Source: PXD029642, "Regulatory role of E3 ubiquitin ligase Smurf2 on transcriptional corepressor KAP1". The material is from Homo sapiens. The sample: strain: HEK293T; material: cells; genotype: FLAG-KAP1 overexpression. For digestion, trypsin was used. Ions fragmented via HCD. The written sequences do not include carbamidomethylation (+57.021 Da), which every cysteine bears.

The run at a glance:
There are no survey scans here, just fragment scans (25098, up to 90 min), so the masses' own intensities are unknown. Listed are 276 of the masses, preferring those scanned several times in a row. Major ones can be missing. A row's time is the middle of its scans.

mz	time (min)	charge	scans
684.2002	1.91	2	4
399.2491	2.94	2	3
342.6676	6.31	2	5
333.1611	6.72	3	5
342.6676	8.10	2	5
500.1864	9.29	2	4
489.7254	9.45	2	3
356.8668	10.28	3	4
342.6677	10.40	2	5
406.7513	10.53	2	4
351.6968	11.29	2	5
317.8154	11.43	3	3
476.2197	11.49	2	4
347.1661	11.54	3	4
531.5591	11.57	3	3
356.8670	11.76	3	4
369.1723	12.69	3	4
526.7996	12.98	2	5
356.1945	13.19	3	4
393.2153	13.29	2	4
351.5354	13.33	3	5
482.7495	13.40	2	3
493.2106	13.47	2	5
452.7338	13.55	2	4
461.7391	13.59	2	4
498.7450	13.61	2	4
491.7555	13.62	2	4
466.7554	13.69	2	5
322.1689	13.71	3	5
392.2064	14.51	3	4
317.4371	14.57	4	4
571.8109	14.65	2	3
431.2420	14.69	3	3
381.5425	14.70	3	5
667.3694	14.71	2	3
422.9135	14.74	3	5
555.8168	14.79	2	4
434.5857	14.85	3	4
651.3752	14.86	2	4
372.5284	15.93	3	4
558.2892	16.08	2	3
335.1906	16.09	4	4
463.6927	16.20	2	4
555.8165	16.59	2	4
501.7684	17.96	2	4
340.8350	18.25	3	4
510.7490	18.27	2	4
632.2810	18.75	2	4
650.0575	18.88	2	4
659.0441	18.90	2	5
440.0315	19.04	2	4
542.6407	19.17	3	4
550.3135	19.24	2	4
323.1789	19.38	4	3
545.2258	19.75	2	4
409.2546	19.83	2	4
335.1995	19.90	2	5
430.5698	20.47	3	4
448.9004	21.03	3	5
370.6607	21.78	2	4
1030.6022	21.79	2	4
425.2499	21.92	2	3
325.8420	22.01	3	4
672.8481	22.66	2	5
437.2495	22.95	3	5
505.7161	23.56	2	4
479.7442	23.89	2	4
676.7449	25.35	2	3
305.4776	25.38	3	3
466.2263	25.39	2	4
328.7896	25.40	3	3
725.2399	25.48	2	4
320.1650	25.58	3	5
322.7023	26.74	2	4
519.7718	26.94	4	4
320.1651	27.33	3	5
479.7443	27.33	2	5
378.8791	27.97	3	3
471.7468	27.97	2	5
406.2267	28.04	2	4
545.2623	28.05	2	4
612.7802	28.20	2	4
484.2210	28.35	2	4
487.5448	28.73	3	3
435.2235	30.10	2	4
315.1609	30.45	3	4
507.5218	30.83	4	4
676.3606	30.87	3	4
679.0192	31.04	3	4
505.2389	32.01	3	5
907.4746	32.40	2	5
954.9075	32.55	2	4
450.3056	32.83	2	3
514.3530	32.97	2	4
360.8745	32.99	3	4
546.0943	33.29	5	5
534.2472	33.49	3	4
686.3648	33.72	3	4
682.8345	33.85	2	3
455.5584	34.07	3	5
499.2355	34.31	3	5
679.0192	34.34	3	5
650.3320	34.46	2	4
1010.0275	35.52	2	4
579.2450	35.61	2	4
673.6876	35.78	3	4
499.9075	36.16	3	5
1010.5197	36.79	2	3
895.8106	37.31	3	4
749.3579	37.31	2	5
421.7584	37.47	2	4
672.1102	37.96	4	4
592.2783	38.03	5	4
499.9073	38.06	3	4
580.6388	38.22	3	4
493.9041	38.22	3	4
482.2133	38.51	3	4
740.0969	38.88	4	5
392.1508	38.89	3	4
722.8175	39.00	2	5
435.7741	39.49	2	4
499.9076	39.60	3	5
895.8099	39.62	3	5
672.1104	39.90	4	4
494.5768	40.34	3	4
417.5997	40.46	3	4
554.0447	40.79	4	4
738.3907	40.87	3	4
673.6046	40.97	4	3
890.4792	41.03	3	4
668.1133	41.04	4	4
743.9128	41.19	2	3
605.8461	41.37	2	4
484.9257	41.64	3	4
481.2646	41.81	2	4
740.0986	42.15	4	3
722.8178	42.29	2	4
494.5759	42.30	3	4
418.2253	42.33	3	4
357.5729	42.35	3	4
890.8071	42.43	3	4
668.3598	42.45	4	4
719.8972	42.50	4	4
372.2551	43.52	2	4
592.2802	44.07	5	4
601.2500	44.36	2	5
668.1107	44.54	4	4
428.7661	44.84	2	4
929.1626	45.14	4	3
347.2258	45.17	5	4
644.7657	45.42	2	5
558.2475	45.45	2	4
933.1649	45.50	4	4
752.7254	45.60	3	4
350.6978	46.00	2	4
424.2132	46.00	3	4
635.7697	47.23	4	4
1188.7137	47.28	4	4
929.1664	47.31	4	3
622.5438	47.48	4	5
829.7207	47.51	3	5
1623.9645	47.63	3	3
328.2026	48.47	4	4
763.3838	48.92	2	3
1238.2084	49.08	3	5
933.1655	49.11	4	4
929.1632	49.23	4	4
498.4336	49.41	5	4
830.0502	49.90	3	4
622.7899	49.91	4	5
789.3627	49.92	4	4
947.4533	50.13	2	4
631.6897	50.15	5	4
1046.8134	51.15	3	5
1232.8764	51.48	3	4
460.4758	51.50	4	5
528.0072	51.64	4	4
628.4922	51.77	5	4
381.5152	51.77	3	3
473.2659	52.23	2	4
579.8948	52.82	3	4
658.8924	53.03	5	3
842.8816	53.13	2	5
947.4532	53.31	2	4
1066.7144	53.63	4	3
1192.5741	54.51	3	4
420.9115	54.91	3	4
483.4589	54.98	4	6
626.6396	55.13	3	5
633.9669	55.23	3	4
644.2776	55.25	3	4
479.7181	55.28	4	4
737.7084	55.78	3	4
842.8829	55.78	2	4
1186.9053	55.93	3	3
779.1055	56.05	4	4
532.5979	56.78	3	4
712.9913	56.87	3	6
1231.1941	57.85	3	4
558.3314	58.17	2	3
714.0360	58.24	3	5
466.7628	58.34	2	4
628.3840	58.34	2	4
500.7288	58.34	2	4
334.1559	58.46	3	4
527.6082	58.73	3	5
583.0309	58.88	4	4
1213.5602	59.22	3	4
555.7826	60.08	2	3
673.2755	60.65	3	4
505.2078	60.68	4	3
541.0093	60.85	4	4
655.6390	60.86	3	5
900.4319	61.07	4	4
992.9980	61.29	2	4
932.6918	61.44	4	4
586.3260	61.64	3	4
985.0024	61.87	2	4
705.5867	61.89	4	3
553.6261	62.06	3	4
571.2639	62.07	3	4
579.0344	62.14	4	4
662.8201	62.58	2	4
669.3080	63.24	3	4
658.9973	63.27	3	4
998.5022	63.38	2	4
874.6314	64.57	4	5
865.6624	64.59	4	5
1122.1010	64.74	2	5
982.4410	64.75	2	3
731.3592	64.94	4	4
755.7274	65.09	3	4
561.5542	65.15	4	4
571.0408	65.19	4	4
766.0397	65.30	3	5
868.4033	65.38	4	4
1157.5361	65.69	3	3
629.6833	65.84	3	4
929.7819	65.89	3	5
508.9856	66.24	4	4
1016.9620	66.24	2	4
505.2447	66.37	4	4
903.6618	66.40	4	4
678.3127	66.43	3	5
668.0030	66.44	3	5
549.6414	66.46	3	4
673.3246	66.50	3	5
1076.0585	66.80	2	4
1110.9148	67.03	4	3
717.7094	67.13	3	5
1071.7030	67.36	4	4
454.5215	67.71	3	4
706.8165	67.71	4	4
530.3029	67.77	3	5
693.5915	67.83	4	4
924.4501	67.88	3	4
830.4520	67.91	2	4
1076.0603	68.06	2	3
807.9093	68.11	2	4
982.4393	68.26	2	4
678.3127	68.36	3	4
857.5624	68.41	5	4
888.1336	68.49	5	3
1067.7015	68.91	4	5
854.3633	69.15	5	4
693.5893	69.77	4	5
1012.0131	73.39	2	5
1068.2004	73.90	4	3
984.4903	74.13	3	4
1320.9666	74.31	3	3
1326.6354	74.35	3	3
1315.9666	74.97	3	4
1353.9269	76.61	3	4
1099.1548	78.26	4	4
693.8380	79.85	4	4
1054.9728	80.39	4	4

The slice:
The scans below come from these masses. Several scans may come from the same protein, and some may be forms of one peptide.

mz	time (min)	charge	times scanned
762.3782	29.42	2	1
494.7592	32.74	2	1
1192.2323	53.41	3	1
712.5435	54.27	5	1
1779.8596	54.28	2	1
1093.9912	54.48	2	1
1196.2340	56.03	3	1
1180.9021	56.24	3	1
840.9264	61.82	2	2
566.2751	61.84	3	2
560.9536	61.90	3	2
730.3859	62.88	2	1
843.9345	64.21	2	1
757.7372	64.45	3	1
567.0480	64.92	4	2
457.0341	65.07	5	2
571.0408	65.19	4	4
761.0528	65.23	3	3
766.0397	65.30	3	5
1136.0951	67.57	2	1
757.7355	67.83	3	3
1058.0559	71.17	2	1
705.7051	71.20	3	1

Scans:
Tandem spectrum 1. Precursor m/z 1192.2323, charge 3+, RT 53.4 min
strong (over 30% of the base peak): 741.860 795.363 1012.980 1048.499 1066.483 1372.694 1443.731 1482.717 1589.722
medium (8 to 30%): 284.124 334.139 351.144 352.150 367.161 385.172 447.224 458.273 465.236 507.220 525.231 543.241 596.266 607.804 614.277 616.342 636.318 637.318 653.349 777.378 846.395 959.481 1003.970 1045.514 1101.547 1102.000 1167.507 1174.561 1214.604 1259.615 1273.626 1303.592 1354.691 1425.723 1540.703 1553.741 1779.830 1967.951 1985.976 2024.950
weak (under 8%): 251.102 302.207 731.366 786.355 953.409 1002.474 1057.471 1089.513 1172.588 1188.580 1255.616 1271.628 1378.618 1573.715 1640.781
Labelled peaks: nothing assigned
Candidate: no reliable match

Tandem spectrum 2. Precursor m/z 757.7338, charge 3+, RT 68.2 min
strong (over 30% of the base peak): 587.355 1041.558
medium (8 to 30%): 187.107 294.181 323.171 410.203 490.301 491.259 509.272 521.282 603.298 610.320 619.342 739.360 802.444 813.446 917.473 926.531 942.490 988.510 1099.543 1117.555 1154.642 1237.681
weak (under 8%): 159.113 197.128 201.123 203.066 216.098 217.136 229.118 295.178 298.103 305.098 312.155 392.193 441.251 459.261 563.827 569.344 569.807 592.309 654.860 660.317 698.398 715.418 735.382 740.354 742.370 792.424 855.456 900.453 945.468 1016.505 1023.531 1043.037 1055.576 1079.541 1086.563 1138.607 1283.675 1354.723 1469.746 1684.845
Labelled peaks: y2 +FK = 294.181 | y3(2+) +V = 197.128 | y4 +P = 490.301 | y5 +P = 587.355 | y6 +Q = 715.418 | y7 +S = 802.444 | y8 +D = 917.473 | y9 +A = 988.510 | y10 +T(+27.99) = 1117.555 | y18(2+) = 1043.037 | y19(2+) +S = 1086.563 | b2 +VS = 187.107 | b7 = 813.446 | b8 +L = 926.531 | b9 +D = 1041.558 | b9(2+) = 521.282 | b10 +L = 1154.642 | b11 +T(+27.99) = 1283.675 | b12 +A = 1354.723 | b13 +D = 1469.746 | b13(2+) = 735.382 | b15 +SQ = 1684.845 | y8-NH3 = 900.453 | y10-H2O = 1099.543 | a2 = 159.113 | int. SL = 201.123 | int. DS = 203.066 | int. SQ = 216.098 | int. LD = 229.118 | int. QPP = 323.171 | int. SQPP = 410.203 | int. PPVF = 441.251
Candidate: VSLERLDLDLT(+27.99)ADSQPPVFK, 0.90

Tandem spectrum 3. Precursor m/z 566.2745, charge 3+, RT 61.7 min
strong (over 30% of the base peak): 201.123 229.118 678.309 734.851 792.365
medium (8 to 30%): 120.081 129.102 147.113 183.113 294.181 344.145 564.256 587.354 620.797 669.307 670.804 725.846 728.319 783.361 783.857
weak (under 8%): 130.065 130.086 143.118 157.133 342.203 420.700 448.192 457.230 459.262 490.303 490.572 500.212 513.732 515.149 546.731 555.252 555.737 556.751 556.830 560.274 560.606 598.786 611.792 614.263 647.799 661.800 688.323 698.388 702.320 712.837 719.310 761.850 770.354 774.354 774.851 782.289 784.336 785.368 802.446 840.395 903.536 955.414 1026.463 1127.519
Against scan 2, the neutral mass is about 574.38 Da lighter. Shared peaks include scan 2's y2, y4, y5 and y7.
Labelled peaks: y1 +K = 147.113 | y2 +F = 294.181 | y4 +PV = 490.303 | y5 +P = 587.354 | y7 +SQ = 802.446 | y8 +D(+37.95) = 955.414 | y9 +A = 1026.463 | y9(2+) = 513.732 | y10(2+) +T = 564.256 | y11(2+) +L = 620.797 | y12(2+) +D = 678.309 | y13(2+) +L = 734.851 | y14(2+) +D = 792.365 | b2 +LD = 229.118 | b3 +L = 342.203 | b4 +D = 457.230 | y1-H2O = 129.102 | y1-NH3 = 130.086 | y6-NH3 = 698.388 | y10-H2O(2+) = 555.252 | y10-NH3(2+) = 555.737 | y11-H2O(2+) = 611.792 | y12-H2O(2+) = 669.307 | y13-H2O(2+) = 725.846 | y14-H2O(2+) = 783.361 | y14-NH3(2+) = 783.857 | a2 = 201.123 | precursor-H2O(3+) = 560.274 | precursor-NH3(3+) = 560.606 | int. DLD = 344.145 | Imm-F = 120.081
Candidate: LDLDLTADSQPPVFK, carrying a calcium ion in place of two protons (+37.947 Da) at an undetermined site, 0.90

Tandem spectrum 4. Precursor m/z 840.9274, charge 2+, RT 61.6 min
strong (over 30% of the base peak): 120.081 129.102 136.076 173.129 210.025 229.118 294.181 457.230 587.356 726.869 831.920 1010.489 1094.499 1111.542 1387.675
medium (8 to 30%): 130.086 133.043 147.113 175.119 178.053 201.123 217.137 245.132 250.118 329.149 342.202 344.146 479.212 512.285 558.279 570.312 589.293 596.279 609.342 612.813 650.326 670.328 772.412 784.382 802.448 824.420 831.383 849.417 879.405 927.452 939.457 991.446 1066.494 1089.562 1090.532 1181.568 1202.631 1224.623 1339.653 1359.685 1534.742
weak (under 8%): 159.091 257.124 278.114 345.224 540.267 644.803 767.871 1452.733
Compared with scan 3, this peptide measures about 15.96 Da lighter. Shared peaks include that scan's b2, b3, b4, y1, y2, y5 and y7. Moved by the same mass, divided by the ion's charge: that scan's y8 to 939.457, y9 to 1010.489, y11(2+) to 612.813, y12(2+) to 670.328, y13(2+) to 726.869.
Labelled peaks: y1 +K = 147.113 | y2 +F = 294.181 | y5 +PPV = 587.356 | y7 +SQ = 802.448 | y8 +D(+21.98) = 939.457 | y9 +A = 1010.489 | y10 +T = 1111.542 | y11 +L = 1224.623 | y11(2+) = 612.813 | y12 +D = 1339.653 | y12(2+) = 670.328 | y13 +L = 1452.733 | y13(2+) = 726.869 | y14(2+) +D = 784.382 | b2 +LD = 229.118 | b3 +L = 342.202 | b4 +D = 457.230 | b5 +L = 570.312 | b8 +TAD(+21.98) = 879.405 | b10 +SQ = 1094.499 | b13 +PPV = 1387.675 | b14 +F = 1534.742 | y1-H2O = 129.102 | y1-NH3 = 130.086 | a2 = 201.123 | a13 = 1359.685 | precursor-H2O(2+) = 831.920 | int. DLD = 344.146 | Imm-F = 120.081
Candidate: LDLDLTADSQPPVFK and a sodium ion in place of a proton (+21.982 Da), position not fixed by the fragments, 0.90

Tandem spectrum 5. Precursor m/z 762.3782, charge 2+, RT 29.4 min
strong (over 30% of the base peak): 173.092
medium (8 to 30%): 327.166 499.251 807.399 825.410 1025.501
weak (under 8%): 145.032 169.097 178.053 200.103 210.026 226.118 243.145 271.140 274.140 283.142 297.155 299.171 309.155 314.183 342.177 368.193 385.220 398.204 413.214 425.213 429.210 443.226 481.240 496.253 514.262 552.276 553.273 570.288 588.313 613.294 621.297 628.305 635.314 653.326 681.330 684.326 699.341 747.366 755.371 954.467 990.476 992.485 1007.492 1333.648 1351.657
Labelled peaks: y2 +PG = 173.092 | y3 +T = 274.140 | y6 +PAG = 499.251 | y7 +A = 570.288 | y10 +PGT = 825.410 | b3 +GAA = 200.103 | b4 +A = 271.140 | b5 +A = 342.177 | b6 +A = 413.214 | b7 +T = 514.262 | b9 +GQ = 699.341 | b12 +PGT = 954.467 | b13 +A = 1025.501 | b17 = 1351.657 | y6-H2O = 481.240 | y7-H2O = 552.276 | y8-H2O = 653.326 | y10-H2O = 807.399 | y12-H2O = 992.485 | b7-H2O = 496.253 | b8-H2O = 553.273 | b9-H2O = 681.330 | b13-H2O = 1007.492 | b17-H2O = 1333.648 | a4 = 243.145 | a5 = 314.183 | a6 = 385.220 | int. AP = 169.097 | int. QP = 226.118 | int. GQP = 283.142 | int. APAG = 297.155 | int. PGTA = 327.166
Candidate: GAAAAATGQPGTAPAGTPG, 0.99

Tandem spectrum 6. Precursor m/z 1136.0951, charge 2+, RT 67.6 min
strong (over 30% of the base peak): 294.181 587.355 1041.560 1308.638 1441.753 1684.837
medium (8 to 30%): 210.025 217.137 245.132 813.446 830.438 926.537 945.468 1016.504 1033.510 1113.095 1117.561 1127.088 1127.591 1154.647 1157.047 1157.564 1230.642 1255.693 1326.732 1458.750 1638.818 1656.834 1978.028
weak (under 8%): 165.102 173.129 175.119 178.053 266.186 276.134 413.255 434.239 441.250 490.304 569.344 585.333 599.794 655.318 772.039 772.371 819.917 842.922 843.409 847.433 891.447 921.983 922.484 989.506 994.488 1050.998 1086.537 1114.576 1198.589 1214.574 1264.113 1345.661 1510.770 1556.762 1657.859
Same neutral mass as scan 2, at another charge. A modification may sit on another residue here, which would move the fragments between the two sites. The peaks in common include scan 2's b8, b9, b10, b15, y2, y4, y5 and y10.
Labelled peaks: y2 +FK = 294.181 | y4 +PV = 490.304 | y5 +P = 587.355 | y7 +S(+27.99)Q = 830.438 | y8 +D = 945.468 | y9 +A = 1016.504 | y10 +T = 1117.561 | y11 +L = 1230.642 | y12 +D = 1345.661 | y13 +L = 1458.750 | y16(2+) +RLD = 921.983 | b5 = 585.333 | b7 +LD = 813.446 | b8 +L = 926.537 | b9 +D = 1041.560 | b10 +L = 1154.647 | b11 +T = 1255.693 | b12 +A = 1326.732 | b13 +D = 1441.753 | b14 +S(+27.99) = 1556.762 | b15 +Q = 1684.837 | b15(2+) = 842.922 | b16(2+) +P = 891.447 | b18 +PV = 1978.028 | b18(2+) = 989.506 | a15 = 1656.834 | precursor-H2O(2+) = 1127.088 | precursor-NH3(2+) = 1127.591 | int. PPVF = 441.250 | y16(2+) 13C = 922.484
Candidate: VSLERLDLDLTADS(+27.99)QPPVFK, 0.85

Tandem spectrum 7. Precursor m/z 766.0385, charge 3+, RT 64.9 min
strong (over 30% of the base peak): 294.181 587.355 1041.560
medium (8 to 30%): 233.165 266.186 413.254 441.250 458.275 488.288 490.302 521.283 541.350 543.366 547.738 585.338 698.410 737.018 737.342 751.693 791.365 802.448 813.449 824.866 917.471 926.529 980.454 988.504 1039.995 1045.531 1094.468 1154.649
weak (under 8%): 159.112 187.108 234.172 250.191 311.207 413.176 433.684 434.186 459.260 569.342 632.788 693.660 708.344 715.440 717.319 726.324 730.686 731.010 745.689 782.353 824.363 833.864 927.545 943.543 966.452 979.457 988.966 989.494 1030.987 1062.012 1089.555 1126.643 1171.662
Against scan 2, the neutral mass is about 24.91 Da heavier. The peaks in common include that scan's b2, y2, y4, y5, y7, y8 and y9.
Labelled peaks: y2 +FK = 294.181 | y4 +PV = 490.302 | y5 +P = 587.355 | y7 +SQ = 802.448 | y8 +D = 917.471 | y9 +A = 988.504 | y10 +T = 1089.555 | b2 +VS = 187.108 | b5 +LER = 585.338 | b6 +L = 698.410 | b7(2+) +D(+52.91) = 433.684 | b8 +L = 979.457 | b9 +D = 1094.468 | b9(2+) = 547.738 | b14(2+) = 791.365 | b14-H2O(2+) = 782.353 | a2 = 159.112 | int. PPVF = 441.250 | b7(2+) 13C = 434.186 | b8 13C = 980.454
Candidate: VSLERLDLDLTADSQPPVFK and an iron(III) ion in place of three protons (+52.911 Da), position not fixed by the fragments, 0.90

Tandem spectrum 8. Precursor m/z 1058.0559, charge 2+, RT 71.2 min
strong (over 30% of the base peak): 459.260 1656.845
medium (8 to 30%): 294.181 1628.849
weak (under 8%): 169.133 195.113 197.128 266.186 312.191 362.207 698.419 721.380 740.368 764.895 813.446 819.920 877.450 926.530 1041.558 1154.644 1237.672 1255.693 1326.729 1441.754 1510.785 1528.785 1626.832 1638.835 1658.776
Compared with scan 6, this peptide measures about 156.08 Da lighter. The peaks in common include scan 6's b7, b8, b9, b10, b11, b12 and b13. Shifted by that mass, divided by the ion's charge: that scan's b15 to 1528.785 (b14 here), b15(2+) to 764.895 (b14(2+) here).
Labelled peaks: y3 +PVF = 362.207 | y4 +P = 459.260 | b6 = 698.419 | b7 +D = 813.446 | b8 +L = 926.530 | b9 +D = 1041.558 | b10 +L = 1154.644 | b11 +T = 1255.693 | b12 +A = 1326.729 | b13 +D = 1441.754 | b13(2+) = 721.380 | b14 +S = 1528.785 | b14(2+) = 764.895 | b15 +Q = 1656.845 | b16(2+) +P = 877.450 | b11-H2O = 1237.672 | b14-H2O = 1510.785 | b15-H2O = 1638.835 | b15-H2O(2+) = 819.920 | a15 = 1628.849 | int. PV-CO = 169.133 | int. PP = 195.113 | int. PV = 197.128 | int. PPV = 294.181
Candidate: VSLERLDLDLTADSQPPVF, 0.99

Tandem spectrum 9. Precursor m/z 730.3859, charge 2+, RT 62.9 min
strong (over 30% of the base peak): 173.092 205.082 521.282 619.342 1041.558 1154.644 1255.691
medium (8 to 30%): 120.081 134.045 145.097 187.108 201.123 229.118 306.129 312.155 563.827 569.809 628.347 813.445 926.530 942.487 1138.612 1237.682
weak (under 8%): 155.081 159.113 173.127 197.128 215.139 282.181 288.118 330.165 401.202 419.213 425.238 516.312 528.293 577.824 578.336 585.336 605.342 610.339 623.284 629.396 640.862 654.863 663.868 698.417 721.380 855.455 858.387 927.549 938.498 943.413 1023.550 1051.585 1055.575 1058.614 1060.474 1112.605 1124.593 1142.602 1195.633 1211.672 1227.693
Compared with scan 8, the neutral mass is about 655.34 Da lighter. The peaks in common include scan 8's b6, b7, b8, b9, b10 and b11.
Labelled peaks: y1 +D = 134.045 | y2 +A = 205.082 | y3 +T = 306.129 | y4 +L = 419.213 | b2 +VS = 187.108 | b5 +LER = 585.336 | b6 +L = 698.417 | b7 +D = 813.445 | b8 +L = 926.530 | b9 +D = 1041.558 | b9(2+) = 521.282 | b10 +L = 1154.644 | b10(2+) = 577.824 | b11 +T = 1255.691 | b11(2+) = 628.347 | b12(2+) +A = 663.868 | y3-H2O = 288.118 | y4-H2O = 401.202 | b3-H2O = 282.181 | b9-H2O = 1023.550 | b11-H2O = 1237.682 | b11-H2O(2+) = 619.342 | b12-H2O(2+) = 654.863 | a2 = 159.113 | a11 = 1227.693 | precursor-H2O(2+) = 721.380 | int. TA-CO = 145.097 | int. TA-H2O = 155.081 | int. TA = 173.092 | int. SL-CO = 173.127 | int. LT-H2O = 197.128 | int. SL = 201.123 | int. LT = 215.139 | int. LD = 229.118 | int. SLE-H2O = 312.155 | int. SLE = 330.165
Candidate: VSLERLDLDLTAD, 0.99

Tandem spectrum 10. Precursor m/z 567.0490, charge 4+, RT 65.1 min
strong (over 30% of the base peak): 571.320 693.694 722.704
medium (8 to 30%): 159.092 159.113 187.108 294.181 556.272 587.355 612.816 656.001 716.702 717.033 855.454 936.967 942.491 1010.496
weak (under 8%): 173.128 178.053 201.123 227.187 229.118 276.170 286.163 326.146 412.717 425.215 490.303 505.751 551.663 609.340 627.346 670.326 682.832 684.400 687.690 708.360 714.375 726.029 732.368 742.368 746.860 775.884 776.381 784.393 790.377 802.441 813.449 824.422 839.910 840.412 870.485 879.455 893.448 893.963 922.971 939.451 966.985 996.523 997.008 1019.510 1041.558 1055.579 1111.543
Compared with scan 4, the neutral mass is about 584.33 Da heavier. The peaks in common include that scan's y5, y7, y8, y9, y10, y11(2+), y12(2+) and y14(2+). Shifted by that mass: that scan's b2 to 813.449 (b7 here), b4 to 1041.558 (b9 here).
Labelled peaks: y2 +FK = 294.181 | y4 +PV = 490.303 | y5 +P = 587.355 | y7 +SQ = 802.441 | y8 +D(+21.98) = 939.451 | y9 +A = 1010.496 | y9(2+) = 505.751 | y10 +T = 1111.543 | y10(2+) = 556.272 | y11(2+) +L = 612.816 | y12(2+) +D = 670.326 | y14(2+) +DL = 784.393 | y17(3+) +ERL = 656.001 | y18(3+) +L = 693.694 | y19(3+) +S = 722.704 | b2 +VS = 187.108 | b7 = 813.449 | b9 +LD = 1041.558 | b13(2+) = 732.368 | b14(2+) +S = 775.884 | b15(2+) +Q = 839.910 | b17(2+) +PP = 936.967 | y2-H2O = 276.170 | a2 = 159.113 | int. SL-CO = 173.128 | int. SL = 201.123 | int. LD = 229.118 | b14(2+) 13C = 776.381 | b15(2+) 13C = 840.412
Candidate: VSLERLDLDLTADSQPPVFK + a sodium ion in place of a proton (+21.982 Da) (site open), 0.90

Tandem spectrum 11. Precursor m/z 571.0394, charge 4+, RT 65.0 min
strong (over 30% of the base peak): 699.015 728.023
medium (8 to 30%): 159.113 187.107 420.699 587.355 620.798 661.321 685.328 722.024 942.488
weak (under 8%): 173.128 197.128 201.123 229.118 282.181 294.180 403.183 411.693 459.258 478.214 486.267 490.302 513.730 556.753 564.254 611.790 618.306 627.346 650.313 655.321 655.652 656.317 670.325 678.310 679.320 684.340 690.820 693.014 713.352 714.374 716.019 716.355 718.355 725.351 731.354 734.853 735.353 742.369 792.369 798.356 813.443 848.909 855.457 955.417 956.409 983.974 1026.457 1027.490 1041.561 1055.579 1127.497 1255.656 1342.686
Against scan 3, the neutral mass is about 584.33 Da heavier. Shared peaks include that scan's y8, y9, y9(2+), y10(2+), y11(2+), y12(2+), y13(2+) and y14(2+). Shifted by that mass: that scan's b2 to 813.443 (b7 here), b4 to 1041.561 (b9 here).
Labelled peaks: y2 +FK = 294.180 | y3(2+) +V = 197.128 | y4 +P = 490.302 | y5 +P = 587.355 | y8 +D(+37.95)SQ = 955.417 | y8(2+) = 478.214 | y9 +A = 1026.457 | y9(2+) = 513.730 | y10 +T = 1127.497 | y10(2+) = 564.254 | y11(2+) +L = 620.798 | y12(2+) +D = 678.310 | y13(2+) +L = 734.853 | y14(2+) +D = 792.369 | y15(2+) +L = 848.909 | y16(3+) +R = 618.306 | y17(3+) +E = 661.321 | y18(3+) +L = 699.015 | y19(3+) +S = 728.023 | b2 +VS = 187.107 | b7 = 813.443 | b9 +LD = 1041.561 | y11-H2O(2+) = 611.790 | b3-H2O = 282.181 | b13-H2O(2+) = 731.354 | a2 = 159.113 | int. SL-CO = 173.128 | int. SL = 201.123 | int. LD = 229.118 | int. SLER = 486.267 | y13(2+) 13C = 735.353
Candidate: VSLERLDLDLTADSQPPVFK + a calcium ion in place of two protons (+37.947 Da) (site open), 0.90

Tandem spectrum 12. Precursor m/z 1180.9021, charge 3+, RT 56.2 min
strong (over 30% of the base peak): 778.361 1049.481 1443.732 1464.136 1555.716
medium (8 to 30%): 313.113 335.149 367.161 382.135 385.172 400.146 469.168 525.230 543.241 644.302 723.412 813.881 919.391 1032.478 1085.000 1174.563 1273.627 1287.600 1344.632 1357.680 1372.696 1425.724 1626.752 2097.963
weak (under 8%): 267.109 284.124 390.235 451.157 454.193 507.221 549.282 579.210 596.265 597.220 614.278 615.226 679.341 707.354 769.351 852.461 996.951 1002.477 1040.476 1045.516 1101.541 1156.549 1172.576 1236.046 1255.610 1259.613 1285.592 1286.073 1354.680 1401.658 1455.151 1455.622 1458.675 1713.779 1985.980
Labelled peaks: y2 +CR = 335.149 | y4 +TI = 549.282 | y6 +SA = 707.354 | y8 +D(-18.01)D = 919.391 | y9 +L = 1032.478 | y12 +PGT = 1287.600 | y12(2+) = 644.302 | y13 +G = 1344.632 | y14 +G = 1401.658 | y15 +G = 1458.675 | y16 +P = 1555.716 | y16(2+) = 778.361 | y17 +A = 1626.752 | y17(2+) = 813.881 | y18 +S = 1713.779 | y22 = 2097.963 | y22(2+) = 1049.481 | y23(2+) +A = 1085.000 | b12 = 1045.516 | b13 +E = 1174.563 | b14 +V = 1273.627 | b15 +V = 1372.696 | b16 +A = 1443.732 | b22 = 1985.980 | y16-H2O(2+) = 769.351 | y22-H2O(2+) = 1040.476 | b13-H2O = 1156.549 | b14-H2O = 1255.610 | b15-H2O = 1354.680 | b16-H2O = 1425.724 | int. PEG = 284.124 | int. PEGT = 385.172 | int. PEGTSA = 543.241
Candidate: LASPSGSTSSGLEVVAPEGTSAPGGGPGTLD(-18.01)DSATICR, 0.20; LASPSGSTSSGLEVVAPEGTSAPGGGPGTLDD(-18.01)SATICR, 0.20
Too few site-determining ions to place the modification firmly.

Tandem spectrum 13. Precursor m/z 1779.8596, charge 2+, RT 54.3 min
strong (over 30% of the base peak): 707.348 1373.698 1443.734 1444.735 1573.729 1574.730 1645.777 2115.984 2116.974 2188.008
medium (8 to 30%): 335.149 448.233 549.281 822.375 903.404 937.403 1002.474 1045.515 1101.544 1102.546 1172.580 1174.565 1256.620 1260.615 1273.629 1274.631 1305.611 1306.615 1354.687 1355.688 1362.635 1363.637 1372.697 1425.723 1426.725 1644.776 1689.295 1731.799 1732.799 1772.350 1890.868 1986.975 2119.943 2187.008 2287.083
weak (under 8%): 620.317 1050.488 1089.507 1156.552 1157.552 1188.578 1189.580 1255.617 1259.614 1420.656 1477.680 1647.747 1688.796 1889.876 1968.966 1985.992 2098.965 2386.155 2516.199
Labelled peaks: y2 +CR = 335.149 | y3 +I = 448.233 | y4 +T = 549.281 | y5 +A = 620.317 | y6 +S = 707.348 | y7 +D = 822.375 | y8 +D = 937.403 | y9 +L = 1050.488 | y12 +PGT = 1305.611 | y13 +G = 1362.635 | y16 +PGG = 1573.729 | y17 +A = 1644.776 | y18 +S = 1731.799 | y20 +GT = 1889.876 | y22 +PE = 2115.984 | y23 +A = 2187.008 | b12 = 1045.515 | b13 +E = 1174.565 | b14 +V = 1273.629 | b15 +V = 1372.697 | b16 +A = 1443.734 | b22 = 1985.992 | y22-NH3 = 2098.965 | y30-H2O(2+) = 1420.656 | b13-H2O = 1156.552 | b14-H2O = 1255.617 | b15-H2O = 1354.687 | b16-H2O = 1425.723 | b13-H2O 13C = 1157.552 | b14-H2O 13C = 1256.620 | b14 13C = 1274.631 | y12 13C = 1306.615 | b15-H2O 13C = 1355.688 | y13 13C = 1363.637 | b15 13C = 1373.698 | b16-H2O 13C = 1426.725 | b16 13C = 1444.735 | y16 13C = 1574.730 | y18 13C = 1732.799 | y20 13C = 1890.868 | y22 13C = 2116.974
Candidate: LASPSGSTSSGLEVVAPEGTSAPGGGPGTLDDSATICR, 0.90

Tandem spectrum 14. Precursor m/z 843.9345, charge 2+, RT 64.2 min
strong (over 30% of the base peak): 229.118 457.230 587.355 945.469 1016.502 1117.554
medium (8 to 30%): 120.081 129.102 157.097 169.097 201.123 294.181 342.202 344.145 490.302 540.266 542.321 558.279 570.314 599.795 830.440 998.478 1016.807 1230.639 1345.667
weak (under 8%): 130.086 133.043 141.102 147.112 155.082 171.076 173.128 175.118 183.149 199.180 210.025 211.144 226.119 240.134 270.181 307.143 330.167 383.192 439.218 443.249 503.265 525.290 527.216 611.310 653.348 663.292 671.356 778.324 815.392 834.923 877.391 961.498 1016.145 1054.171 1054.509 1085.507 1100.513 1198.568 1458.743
Relative to scan 6, the neutral mass is about 584.32 Da lighter. The peaks in common include that scan's y5, y7, y8, y9, y10, y11, y12 and y13. Moved by the same mass: that scan's b7 to 229.118 (b2 here), b9 to 457.230 (b4 here), b10 to 570.314 (b5 here), b11 to 671.356 (b6 here), b15 to 1100.513 (b10 here).
Labelled peaks: y1 +K = 147.112 | y2 +F = 294.181 | y4 +PV = 490.302 | y5 +P = 587.355 | y7 +S(+27.99)Q = 830.440 | y8 +D = 945.469 | y9 +A = 1016.502 | y10 +T = 1117.554 | y11 +L = 1230.639 | y12 +D = 1345.667 | y13 +L = 1458.743 | b2 +LD = 229.118 | b3 +L = 342.202 | b4 +D = 457.230 | b5 +L = 570.314 | b6 +T = 671.356 | b10 = 1100.513 | y1-H2O = 129.102 | y1-NH3 = 130.086 | b4-H2O = 439.218 | b6-H2O = 653.348 | a2 = 201.123 | a5 = 542.321 | precursor-H2O(2+) = 834.923 | int. QP = 226.119 | int. DLT = 330.167 | int. DLD = 344.145 | int. LDLT = 443.249 | Imm-F = 120.081
Candidate: LDLDLTADS(+27.99)QPPVFK, 0.90

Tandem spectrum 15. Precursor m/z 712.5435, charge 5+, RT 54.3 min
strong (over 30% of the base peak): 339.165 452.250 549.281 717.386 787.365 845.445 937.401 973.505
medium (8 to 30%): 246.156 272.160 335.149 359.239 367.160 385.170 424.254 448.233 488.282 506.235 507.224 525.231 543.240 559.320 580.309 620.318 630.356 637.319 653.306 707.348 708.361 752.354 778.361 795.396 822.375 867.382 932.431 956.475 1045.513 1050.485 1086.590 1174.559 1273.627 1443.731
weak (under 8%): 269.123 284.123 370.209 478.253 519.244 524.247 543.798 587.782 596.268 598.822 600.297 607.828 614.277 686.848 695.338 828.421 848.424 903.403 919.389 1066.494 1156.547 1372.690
The same neutral mass as scan 13, at another charge and at about the same time. Recurring here: that scan's y2, y3, y4, y5, y6, y7, y8 and y9.
Labelled peaks: y2 +CR = 335.149 | y3 +I = 448.233 | y4 +T = 549.281 | y5 +A = 620.318 | y6 +S = 707.348 | y7 +D = 822.375 | y8 +D = 937.401 | y9 +L = 1050.485 | y12(2+) +PGT = 653.306 | y16(2+) = 787.365 | b3 +LAS = 272.160 | b7 = 600.297 | b11 = 932.431 | b12 +L = 1045.513 | b13 +E = 1174.559 | b14 +V = 1273.627 | b15 +V = 1372.690 | b16 +A = 1443.731 | y8-H2O = 919.389 | y11-NH3(2+) = 596.268 | y16-H2O(2+) = 778.361 | b13-H2O = 1156.547 | int. PGGG = 269.123 | int. PEG = 284.123 | int. PEGT = 385.170 | int. PEGTSA = 543.240
Candidate: LASPSGSTSSGLEVVAPEGTSAPGGGPGTLDDSATICR, 0.90

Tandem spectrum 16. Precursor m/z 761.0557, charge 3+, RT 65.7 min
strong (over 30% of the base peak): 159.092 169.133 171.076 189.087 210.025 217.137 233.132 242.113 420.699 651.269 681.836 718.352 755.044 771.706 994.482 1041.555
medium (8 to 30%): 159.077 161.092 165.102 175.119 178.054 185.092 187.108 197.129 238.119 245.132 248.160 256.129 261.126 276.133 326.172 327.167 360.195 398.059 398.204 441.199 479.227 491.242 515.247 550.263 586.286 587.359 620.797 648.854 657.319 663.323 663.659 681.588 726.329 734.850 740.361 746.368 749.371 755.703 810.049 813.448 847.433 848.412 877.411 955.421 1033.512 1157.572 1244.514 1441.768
Labelled peaks: y3(2+) +VFK = 197.129 | y5 +PP = 587.359 | y8 +D(+37.96)SQ = 955.421 | y11(2+) +LTA = 620.797 | y13(2+) +LD = 734.850 | b2 +VS = 187.108 | b7 = 813.448 | b9 +LD = 1041.555 | b13(2+) = 740.361 | b18(2+) = 994.482 | precursor-H2O(3+) = 755.044
Candidate: VSLERLDLDLTADSQPPVFK with a potassium ion in place of a proton (+37.956 Da) (unlocalised), 0.30

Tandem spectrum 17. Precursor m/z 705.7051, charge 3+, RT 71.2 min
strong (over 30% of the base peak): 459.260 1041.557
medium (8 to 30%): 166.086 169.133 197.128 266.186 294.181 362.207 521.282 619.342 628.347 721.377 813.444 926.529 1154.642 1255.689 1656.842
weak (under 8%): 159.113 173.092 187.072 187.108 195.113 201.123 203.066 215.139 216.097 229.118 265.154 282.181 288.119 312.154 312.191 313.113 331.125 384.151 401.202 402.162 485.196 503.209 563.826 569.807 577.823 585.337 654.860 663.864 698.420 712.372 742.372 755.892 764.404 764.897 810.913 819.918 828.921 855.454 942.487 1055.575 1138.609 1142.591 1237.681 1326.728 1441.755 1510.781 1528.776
Same neutral mass as scan 8, in a different charge state and at about the same time. Recurring here: scan 8's b12, b13, b13(2+), b14, b14(2+), b15, y3 and y4.
Labelled peaks: y1 +F = 166.086 | y2 +V = 265.154 | y3 +P = 362.207 | y4 +P = 459.260 | b2 +VS = 187.108 | b5 +LER = 585.337 | b6 +L = 698.420 | b7 +D = 813.444 | b8 +L = 926.529 | b9 +D = 1041.557 | b9(2+) = 521.282 | b10 +L = 1154.642 | b10(2+) = 577.823 | b11 +T = 1255.689 | b11(2+) = 628.347 | b12 +A = 1326.728 | b12(2+) = 663.864 | b13 +D = 1441.755 | b13(2+) = 721.377 | b14 +S = 1528.776 | b14(2+) = 764.897 | b15 +Q = 1656.842 | b15(2+) = 828.921 | b3-H2O = 282.181 | b11-H2O = 1237.681 | b11-H2O(2+) = 619.342 | b12-H2O(2+) = 654.860 | b13-H2O(2+) = 712.372 | b14-H2O = 1510.781 | b14-H2O(2+) = 755.892 | b15-H2O(2+) = 819.918 | a2 = 159.113 | int. PV-CO = 169.133 | int. TA = 173.092 | int. AD = 187.072 | int. PP = 195.113 | int. PV = 197.128 | int. SL = 201.123 | int. DS = 203.066 | int. LT = 215.139 | int. SQ = 216.097 | int. LD = 229.118 | int. TAD = 288.119 | int. PPV = 294.181 | int. DSQ-H2O = 313.113 | int. DSQ = 331.125 | int. DLTA = 401.202 | int. ADSQ = 402.162
Candidate: VSLERLDLDLTADSQPPVF, 0.99

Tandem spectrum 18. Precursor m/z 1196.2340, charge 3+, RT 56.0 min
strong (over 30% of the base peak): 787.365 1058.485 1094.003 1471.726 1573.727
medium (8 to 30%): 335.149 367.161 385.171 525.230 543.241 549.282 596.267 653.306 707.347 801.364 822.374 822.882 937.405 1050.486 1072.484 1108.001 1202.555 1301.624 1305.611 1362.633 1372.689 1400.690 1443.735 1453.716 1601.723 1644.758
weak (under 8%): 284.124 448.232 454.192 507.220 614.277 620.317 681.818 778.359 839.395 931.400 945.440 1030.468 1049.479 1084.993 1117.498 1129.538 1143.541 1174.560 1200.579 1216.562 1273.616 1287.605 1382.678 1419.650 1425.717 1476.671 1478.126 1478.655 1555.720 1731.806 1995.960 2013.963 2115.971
Labelled peaks: y2 +CR = 335.149 | y3 +I = 448.232 | y4 +T = 549.282 | y5 +A = 620.317 | y6 +S = 707.347 | y7 +D = 822.374 | y8 +D = 937.405 | y9 +L = 1050.486 | y12 +PGT = 1305.611 | y12(2+) = 653.306 | y13 +G = 1362.633 | y13(2+) = 681.818 | y14 +G = 1419.650 | y15 +G = 1476.671 | y16 +P = 1573.727 | y16(2+) = 787.365 | y17 +A = 1644.758 | y17(2+) = 822.882 | y18 +S = 1731.806 | y20(2+) +GT = 945.440 | y22 +PE = 2115.971 | y22(2+) = 1058.485 | y23(2+) +A = 1094.003 | y24(2+) +V = 1143.541 | b13 = 1202.555 | b14 +V = 1301.624 | b15 +V = 1400.690 | b16 +A = 1471.726 | b22 = 2013.963 | y11-NH3(2+) = 596.267 | y12-H2O = 1287.605 | y16-H2O = 1555.720 | y16-H2O(2+) = 778.359 | y22-H2O(2+) = 1049.479 | y23-H2O(2+) = 1084.993 | b15-H2O = 1382.678 | b16-H2O = 1453.716 | b22-H2O = 1995.960 | a13 = 1174.560 | a15 = 1372.689 | a16 = 1443.735 | int. PEG = 284.124 | int. PEGT = 385.171 | int. PEGTSA = 543.241
Candidate: LASPSGSTS(+27.99)SGLEVVAPEGTSAPGGGPGTLDDSATICR, 0.15; LASPSGSTSS(+27.99)GLEVVAPEGTSAPGGGPGTLDDSATICR, 0.15; LAS(+27.99)PSGSTSSGLEVVAPEGTSAPGGGPGTLDDSATICR, 0.15; LASPS(+27.99)GSTSSGLEVVAPEGTSAPGGGPGTLDDSATICR, 0.15
Too few site-determining ions to place the modification firmly.

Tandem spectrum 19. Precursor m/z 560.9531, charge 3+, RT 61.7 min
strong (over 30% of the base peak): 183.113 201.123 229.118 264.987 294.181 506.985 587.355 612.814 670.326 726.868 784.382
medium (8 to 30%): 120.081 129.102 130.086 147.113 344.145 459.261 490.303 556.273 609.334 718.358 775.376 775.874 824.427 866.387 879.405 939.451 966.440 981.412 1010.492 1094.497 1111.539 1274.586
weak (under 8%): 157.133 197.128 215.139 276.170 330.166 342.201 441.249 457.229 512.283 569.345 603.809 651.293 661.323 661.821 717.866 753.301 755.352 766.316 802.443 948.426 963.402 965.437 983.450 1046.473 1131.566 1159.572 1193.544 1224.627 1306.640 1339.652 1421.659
The same neutral mass as scan 4, in a different charge state and at about the same time. The peaks in common include scan 4's y9, y10, y11, y11(2+), y12, y12(2+), y13(2+) and y14(2+).
Labelled peaks: y1 +K = 147.113 | y2 +F = 294.181 | y3(2+) +V = 197.128 | y4 +P = 490.303 | y5 +P = 587.355 | y7 +SQ = 802.443 | y8 +D(+21.98) = 939.451 | y9 +A = 1010.492 | y10 +T = 1111.539 | y10(2+) = 556.273 | y11 +L = 1224.627 | y11(2+) = 612.814 | y12 +D = 1339.652 | y12(2+) = 670.326 | y13(2+) +L = 726.868 | y14(2+) +D = 784.382 | b2 +LD = 229.118 | b3 +L = 342.201 | b4 +D = 457.229 | b8 = 879.405 | b9 +S = 966.440 | b10 +Q = 1094.497 | y1-H2O = 129.102 | y1-NH3 = 130.086 | y2-H2O = 276.170 | y11-H2O(2+) = 603.809 | y12-H2O(2+) = 661.323 | y12-NH3(2+) = 661.821 | y13-H2O(2+) = 717.866 | y13-NH3(2+) = 718.358 | y14-H2O(2+) = 775.376 | y14-NH3(2+) = 775.874 | b9-H2O = 948.426 | a2 = 201.123 | int. LT = 215.139 | int. DLT = 330.166 | int. DLD = 344.145 | int. PPVF = 441.249 | Imm-F = 120.081
Candidate: LDLDLTADSQPPVFK + a sodium ion in place of a proton (+21.982 Da) (site open), 0.90

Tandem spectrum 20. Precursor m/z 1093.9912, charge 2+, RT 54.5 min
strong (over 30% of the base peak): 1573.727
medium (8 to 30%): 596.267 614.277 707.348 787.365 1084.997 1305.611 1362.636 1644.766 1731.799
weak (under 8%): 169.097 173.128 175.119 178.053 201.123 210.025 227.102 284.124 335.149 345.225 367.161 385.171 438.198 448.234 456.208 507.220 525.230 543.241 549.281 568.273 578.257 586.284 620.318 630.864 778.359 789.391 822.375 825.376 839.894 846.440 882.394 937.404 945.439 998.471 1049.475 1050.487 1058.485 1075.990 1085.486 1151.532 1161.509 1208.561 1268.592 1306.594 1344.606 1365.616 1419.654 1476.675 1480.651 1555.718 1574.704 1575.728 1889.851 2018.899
Compared with scan 15, the neutral mass is about 1371.71 Da lighter. Shared peaks include scan 15's y3, y4, y5, y6, y7, y8, y9 and y16(2+).
Labelled peaks: y1 +R = 175.119 | y2 +C = 335.149 | y3 +I = 448.234 | y4 +T = 549.281 | y5 +A = 620.318 | y6 +S = 707.348 | y7 +D = 822.375 | y8 +D = 937.404 | y9 +L = 1050.487 | y10 +T = 1151.532 | y11 +G = 1208.561 | y12 +P = 1305.611 | y13 +G = 1362.636 | y14 +G = 1419.654 | y15 +G = 1476.675 | y16 +P = 1573.727 | y16(2+) = 787.365 | y17 +A = 1644.766 | y18 +S = 1731.799 | y20 +GT = 1889.851 | y20(2+) = 945.439 | y21 +E = 2018.899 | y22(2+) +P = 1058.485 | b2 +AP = 169.097 | b5 +EGT = 456.208 | b6 +S = 543.241 | b7 +A = 614.277 | b10 +PGG = 825.376 | b11 +G = 882.394 | b16 = 1365.616 | b17 +D = 1480.651 | y16-H2O = 1555.718 | y16-H2O(2+) = 778.359 | y22-H2O(2+) = 1049.475 | b5-H2O = 438.198 | b6-H2O = 525.230 | b7-H2O = 596.267 | a7 = 586.284 | precursor-H2O(2+) = 1084.997 | precursor-NH3(2+) = 1085.486 | int. PE = 227.102 | int. PEG = 284.124 | int. PEGT = 385.171
Candidate: APEGTSAPGGGPGTLDDSATICR, 0.90

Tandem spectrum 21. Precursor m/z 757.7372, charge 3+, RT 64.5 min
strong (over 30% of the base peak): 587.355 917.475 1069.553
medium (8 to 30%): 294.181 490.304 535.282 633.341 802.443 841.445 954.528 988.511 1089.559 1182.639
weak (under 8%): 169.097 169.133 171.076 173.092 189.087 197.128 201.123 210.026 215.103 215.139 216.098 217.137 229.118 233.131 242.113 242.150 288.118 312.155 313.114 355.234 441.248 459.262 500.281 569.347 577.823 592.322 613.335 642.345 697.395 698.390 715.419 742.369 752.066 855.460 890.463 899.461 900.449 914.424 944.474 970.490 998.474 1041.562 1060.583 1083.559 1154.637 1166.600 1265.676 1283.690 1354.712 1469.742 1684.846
Same precursor as scan 2, but 4 min earlier. A modification may sit on another residue here, which would move the fragments between the two sites. Shared peaks include scan 2's y2, y3(2+), y4, y5, y6, y7, y8 and y9.
Labelled peaks: y2 +FK = 294.181 | y3(2+) +V = 197.128 | y4 +P = 490.304 | y5 +P = 587.355 | y6 +Q = 715.419 | y7 +S = 802.443 | y8 +D = 917.475 | y9 +A = 988.511 | y10 +T = 1089.559 | b2 +VS(+27.99) = 215.103 | b5 +LER = 613.335 | b7 +LD = 841.445 | b8 +L = 954.528 | b9 +D = 1069.553 | b9(2+) = 535.282 | b10 +L = 1182.639 | b11 +T = 1283.690 | b11(2+) = 642.345 | b12 +A = 1354.712 | b13 +D = 1469.742 | b15 +SQ = 1684.846 | y6-NH3 = 698.390 | y8-H2O = 899.461 | y8-NH3 = 900.449 | y9-H2O = 970.490 | b11-H2O = 1265.676 | b11-H2O(2+) = 633.341 | a9 = 1041.562 | a10 = 1154.637 | precursor-NH3(3+) = 752.066 | int. TA = 173.092 | int. S(+27.99)L-CO = 201.123 | int. LT = 215.139 | int. SQ = 216.098 | int. S(+27.99)L = 229.118 | int. TAD = 288.118 | int. PPVF = 441.248
Candidate: VS(+27.99)LERLDLDLTADSQPPVFK, 0.65; (+27.99)-VSLERLDLDLTADSQPPVFK, 0.20
Too few site-determining ions to place the modification firmly.

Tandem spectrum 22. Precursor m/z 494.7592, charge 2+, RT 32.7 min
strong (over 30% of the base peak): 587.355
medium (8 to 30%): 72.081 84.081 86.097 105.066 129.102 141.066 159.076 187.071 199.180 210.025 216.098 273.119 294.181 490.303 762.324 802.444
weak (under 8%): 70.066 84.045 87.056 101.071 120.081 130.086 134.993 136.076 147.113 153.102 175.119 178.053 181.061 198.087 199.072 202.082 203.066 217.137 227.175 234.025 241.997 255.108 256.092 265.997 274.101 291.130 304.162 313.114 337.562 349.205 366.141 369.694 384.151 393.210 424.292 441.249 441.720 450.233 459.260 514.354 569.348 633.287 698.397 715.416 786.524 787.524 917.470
Relative to scan 19, this peptide measures about 692.33 Da lighter. The peaks in common include scan 19's y1, y2, y4, y5 and y7. Moved by the same mass: scan 19's b8 to 187.071 (b2 here), b9 to 274.101 (b3 here).
Labelled peaks: y1 +K = 147.113 | y2 +F = 294.181 | y4 +PV = 490.303 | y5 +P = 587.355 | y6 +Q = 715.416 | y7 +S = 802.444 | y8 +D = 917.470 | b2 +AD = 187.071 | b3 +S = 274.101 | y1-H2O = 129.102 | y1-NH3 = 130.086 | y7-NH3(2+) = 393.210 | y8-H2O(2+) = 450.233 | b3-H2O = 256.092 | b4-H2O = 384.151 | a2 = 159.076 | int. SQ-H2O = 198.087 | int. DS = 203.066 | int. SQ = 216.098 | int. PPVF = 441.249 | Imm-P = 70.066 | Imm-V = 72.081 | Imm-Q-NH3 = 84.045 | Imm-K-NH3 = 84.081 | Imm-Q = 101.071 | Imm-F = 120.081
Candidate: ADSQPPVFK, 0.99

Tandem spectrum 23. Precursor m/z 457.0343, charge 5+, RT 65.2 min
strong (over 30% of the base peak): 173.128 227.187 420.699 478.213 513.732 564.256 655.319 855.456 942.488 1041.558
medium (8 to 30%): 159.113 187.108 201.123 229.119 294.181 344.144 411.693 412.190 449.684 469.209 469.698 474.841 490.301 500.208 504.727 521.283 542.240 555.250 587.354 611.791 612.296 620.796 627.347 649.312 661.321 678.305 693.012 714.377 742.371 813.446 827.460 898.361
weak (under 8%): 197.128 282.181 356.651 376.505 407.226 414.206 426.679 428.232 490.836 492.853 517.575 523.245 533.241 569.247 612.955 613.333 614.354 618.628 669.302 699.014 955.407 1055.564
Same neutral mass as scan 11, in a different charge state and at about the same time. Shared peaks include scan 11's y5, y8(2+), y9(2+), y10(2+), y11(2+), y12(2+), y17(3+) and y18(3+).
Labelled peaks: y2 +FK = 294.181 | y3(2+) +V = 197.128 | y4 +P = 490.301 | y5 +P = 587.354 | y8(2+) +D(+37.95)SQ = 478.213 | y9(2+) +A = 513.732 | y10(2+) +T = 564.256 | y11(2+) +L = 620.796 | y12(2+) +D = 678.305 | y17(3+) = 661.321 | y18(3+) +L = 699.014 | b2 +VS = 187.108 | b7 = 813.446 | b7(2+) = 407.226 | b9 +LD = 1041.558 | b9(2+) = 521.283 | y8-H2O(2+) = 469.209 | y8-NH3(2+) = 469.698 | y9-H2O(2+) = 504.727 | y10-H2O(2+) = 555.250 | y11-H2O(2+) = 611.791 | y12-H2O(2+) = 669.302 | b3-H2O = 282.181 | a2 = 159.113 | int. SL-CO = 173.128 | int. SL = 201.123 | int. LD = 229.119 | int. DLD = 344.144 | y11-H2O(2+) 13C = 612.296
Candidate: VSLERLDLDLTADSQPPVFK, carrying a calcium ion in place of two protons (+37.947 Da) at an undetermined site, 0.90

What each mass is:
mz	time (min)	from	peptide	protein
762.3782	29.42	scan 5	GAAAAATGQPGTAPAGTPG	TRIM28
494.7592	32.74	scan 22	ADSQPPVFK	TRIM28
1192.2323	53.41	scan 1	unassigned	-
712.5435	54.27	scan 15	LASPSGSTSSGLEVVAPEGTSAPGGGPGTLDDSATICR	TRIM28
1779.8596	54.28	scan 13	LASPSGSTSSGLEVVAPEGTSAPGGGPGTLDDSATICR	TRIM28
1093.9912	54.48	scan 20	APEGTSAPGGGPGTLDDSATICR	TRIM28
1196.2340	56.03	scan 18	LASPSGSTS(+27.99)SGLEVVAPEGTSAPGGGPGTLDDSATICR (only a guess)	TRIM28, if the peptide is right
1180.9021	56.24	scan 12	LASPSGSTSSGLEVVAPEGTSAPGGGPGTLD(-18.01)DSATICR (only a guess)	TRIM28, if the peptide is right
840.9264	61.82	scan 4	LDLDLTADSQPPVFK, carrying a sodium ion in place of a proton (+21.982 Da) at an undetermined site	TRIM28
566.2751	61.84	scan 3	LDLDLTADSQPPVFK with a calcium ion in place of two protons (+37.947 Da) (unlocalised)	TRIM28
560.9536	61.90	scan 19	LDLDLTADSQPPVFK and a sodium ion in place of a proton (+21.982 Da), position not fixed by the fragments	TRIM28
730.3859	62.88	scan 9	VSLERLDLDLTAD	TRIM28
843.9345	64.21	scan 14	LDLDLTADS(+27.99)QPPVFK	TRIM28
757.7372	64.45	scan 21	VS(+27.99)LERLDLDLTADSQPPVFK (site uncertain)	TRIM28
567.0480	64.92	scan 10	VSLERLDLDLTADSQPPVFK with a sodium ion in place of a proton (+21.982 Da) (unlocalised)	TRIM28
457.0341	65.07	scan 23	VSLERLDLDLTADSQPPVFK with a calcium ion in place of two protons (+37.947 Da); the site is not settled	TRIM28
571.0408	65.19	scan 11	VSLERLDLDLTADSQPPVFK + a calcium ion in place of two protons (+37.947 Da) (site open)	TRIM28
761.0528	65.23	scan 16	VSLERLDLDLTADSQPPVFK, carrying a potassium ion in place of a proton (+37.956 Da) at an undetermined site (only a guess)	TRIM28, if the peptide is right
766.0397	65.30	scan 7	VSLERLDLDLTADSQPPVFK and an iron(III) ion in place of three protons (+52.911 Da), position not fixed by the fragments	TRIM28
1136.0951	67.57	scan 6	VSLERLDLDLTADS(+27.99)QPPVFK	TRIM28
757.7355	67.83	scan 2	VSLERLDLDLT(+27.99)ADSQPPVFK	TRIM28
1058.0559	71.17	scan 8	VSLERLDLDLTADSQPPVF	TRIM28
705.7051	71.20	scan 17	VSLERLDLDLTADSQPPVF	TRIM28

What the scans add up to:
- Scans 2, 3, 4, 5, 6, 7, 8, 9, 10, 11, 13, 14, 15, 17, 19, 20, 21, 22 and 23: 8 peptides of Transcription intermediary factor 1-beta (TRIM28, Q13263). These scans cover residues 488-507, 525-543 and 592-629 of its 835 residues. Scans 12, 16 and 18 may belong here too.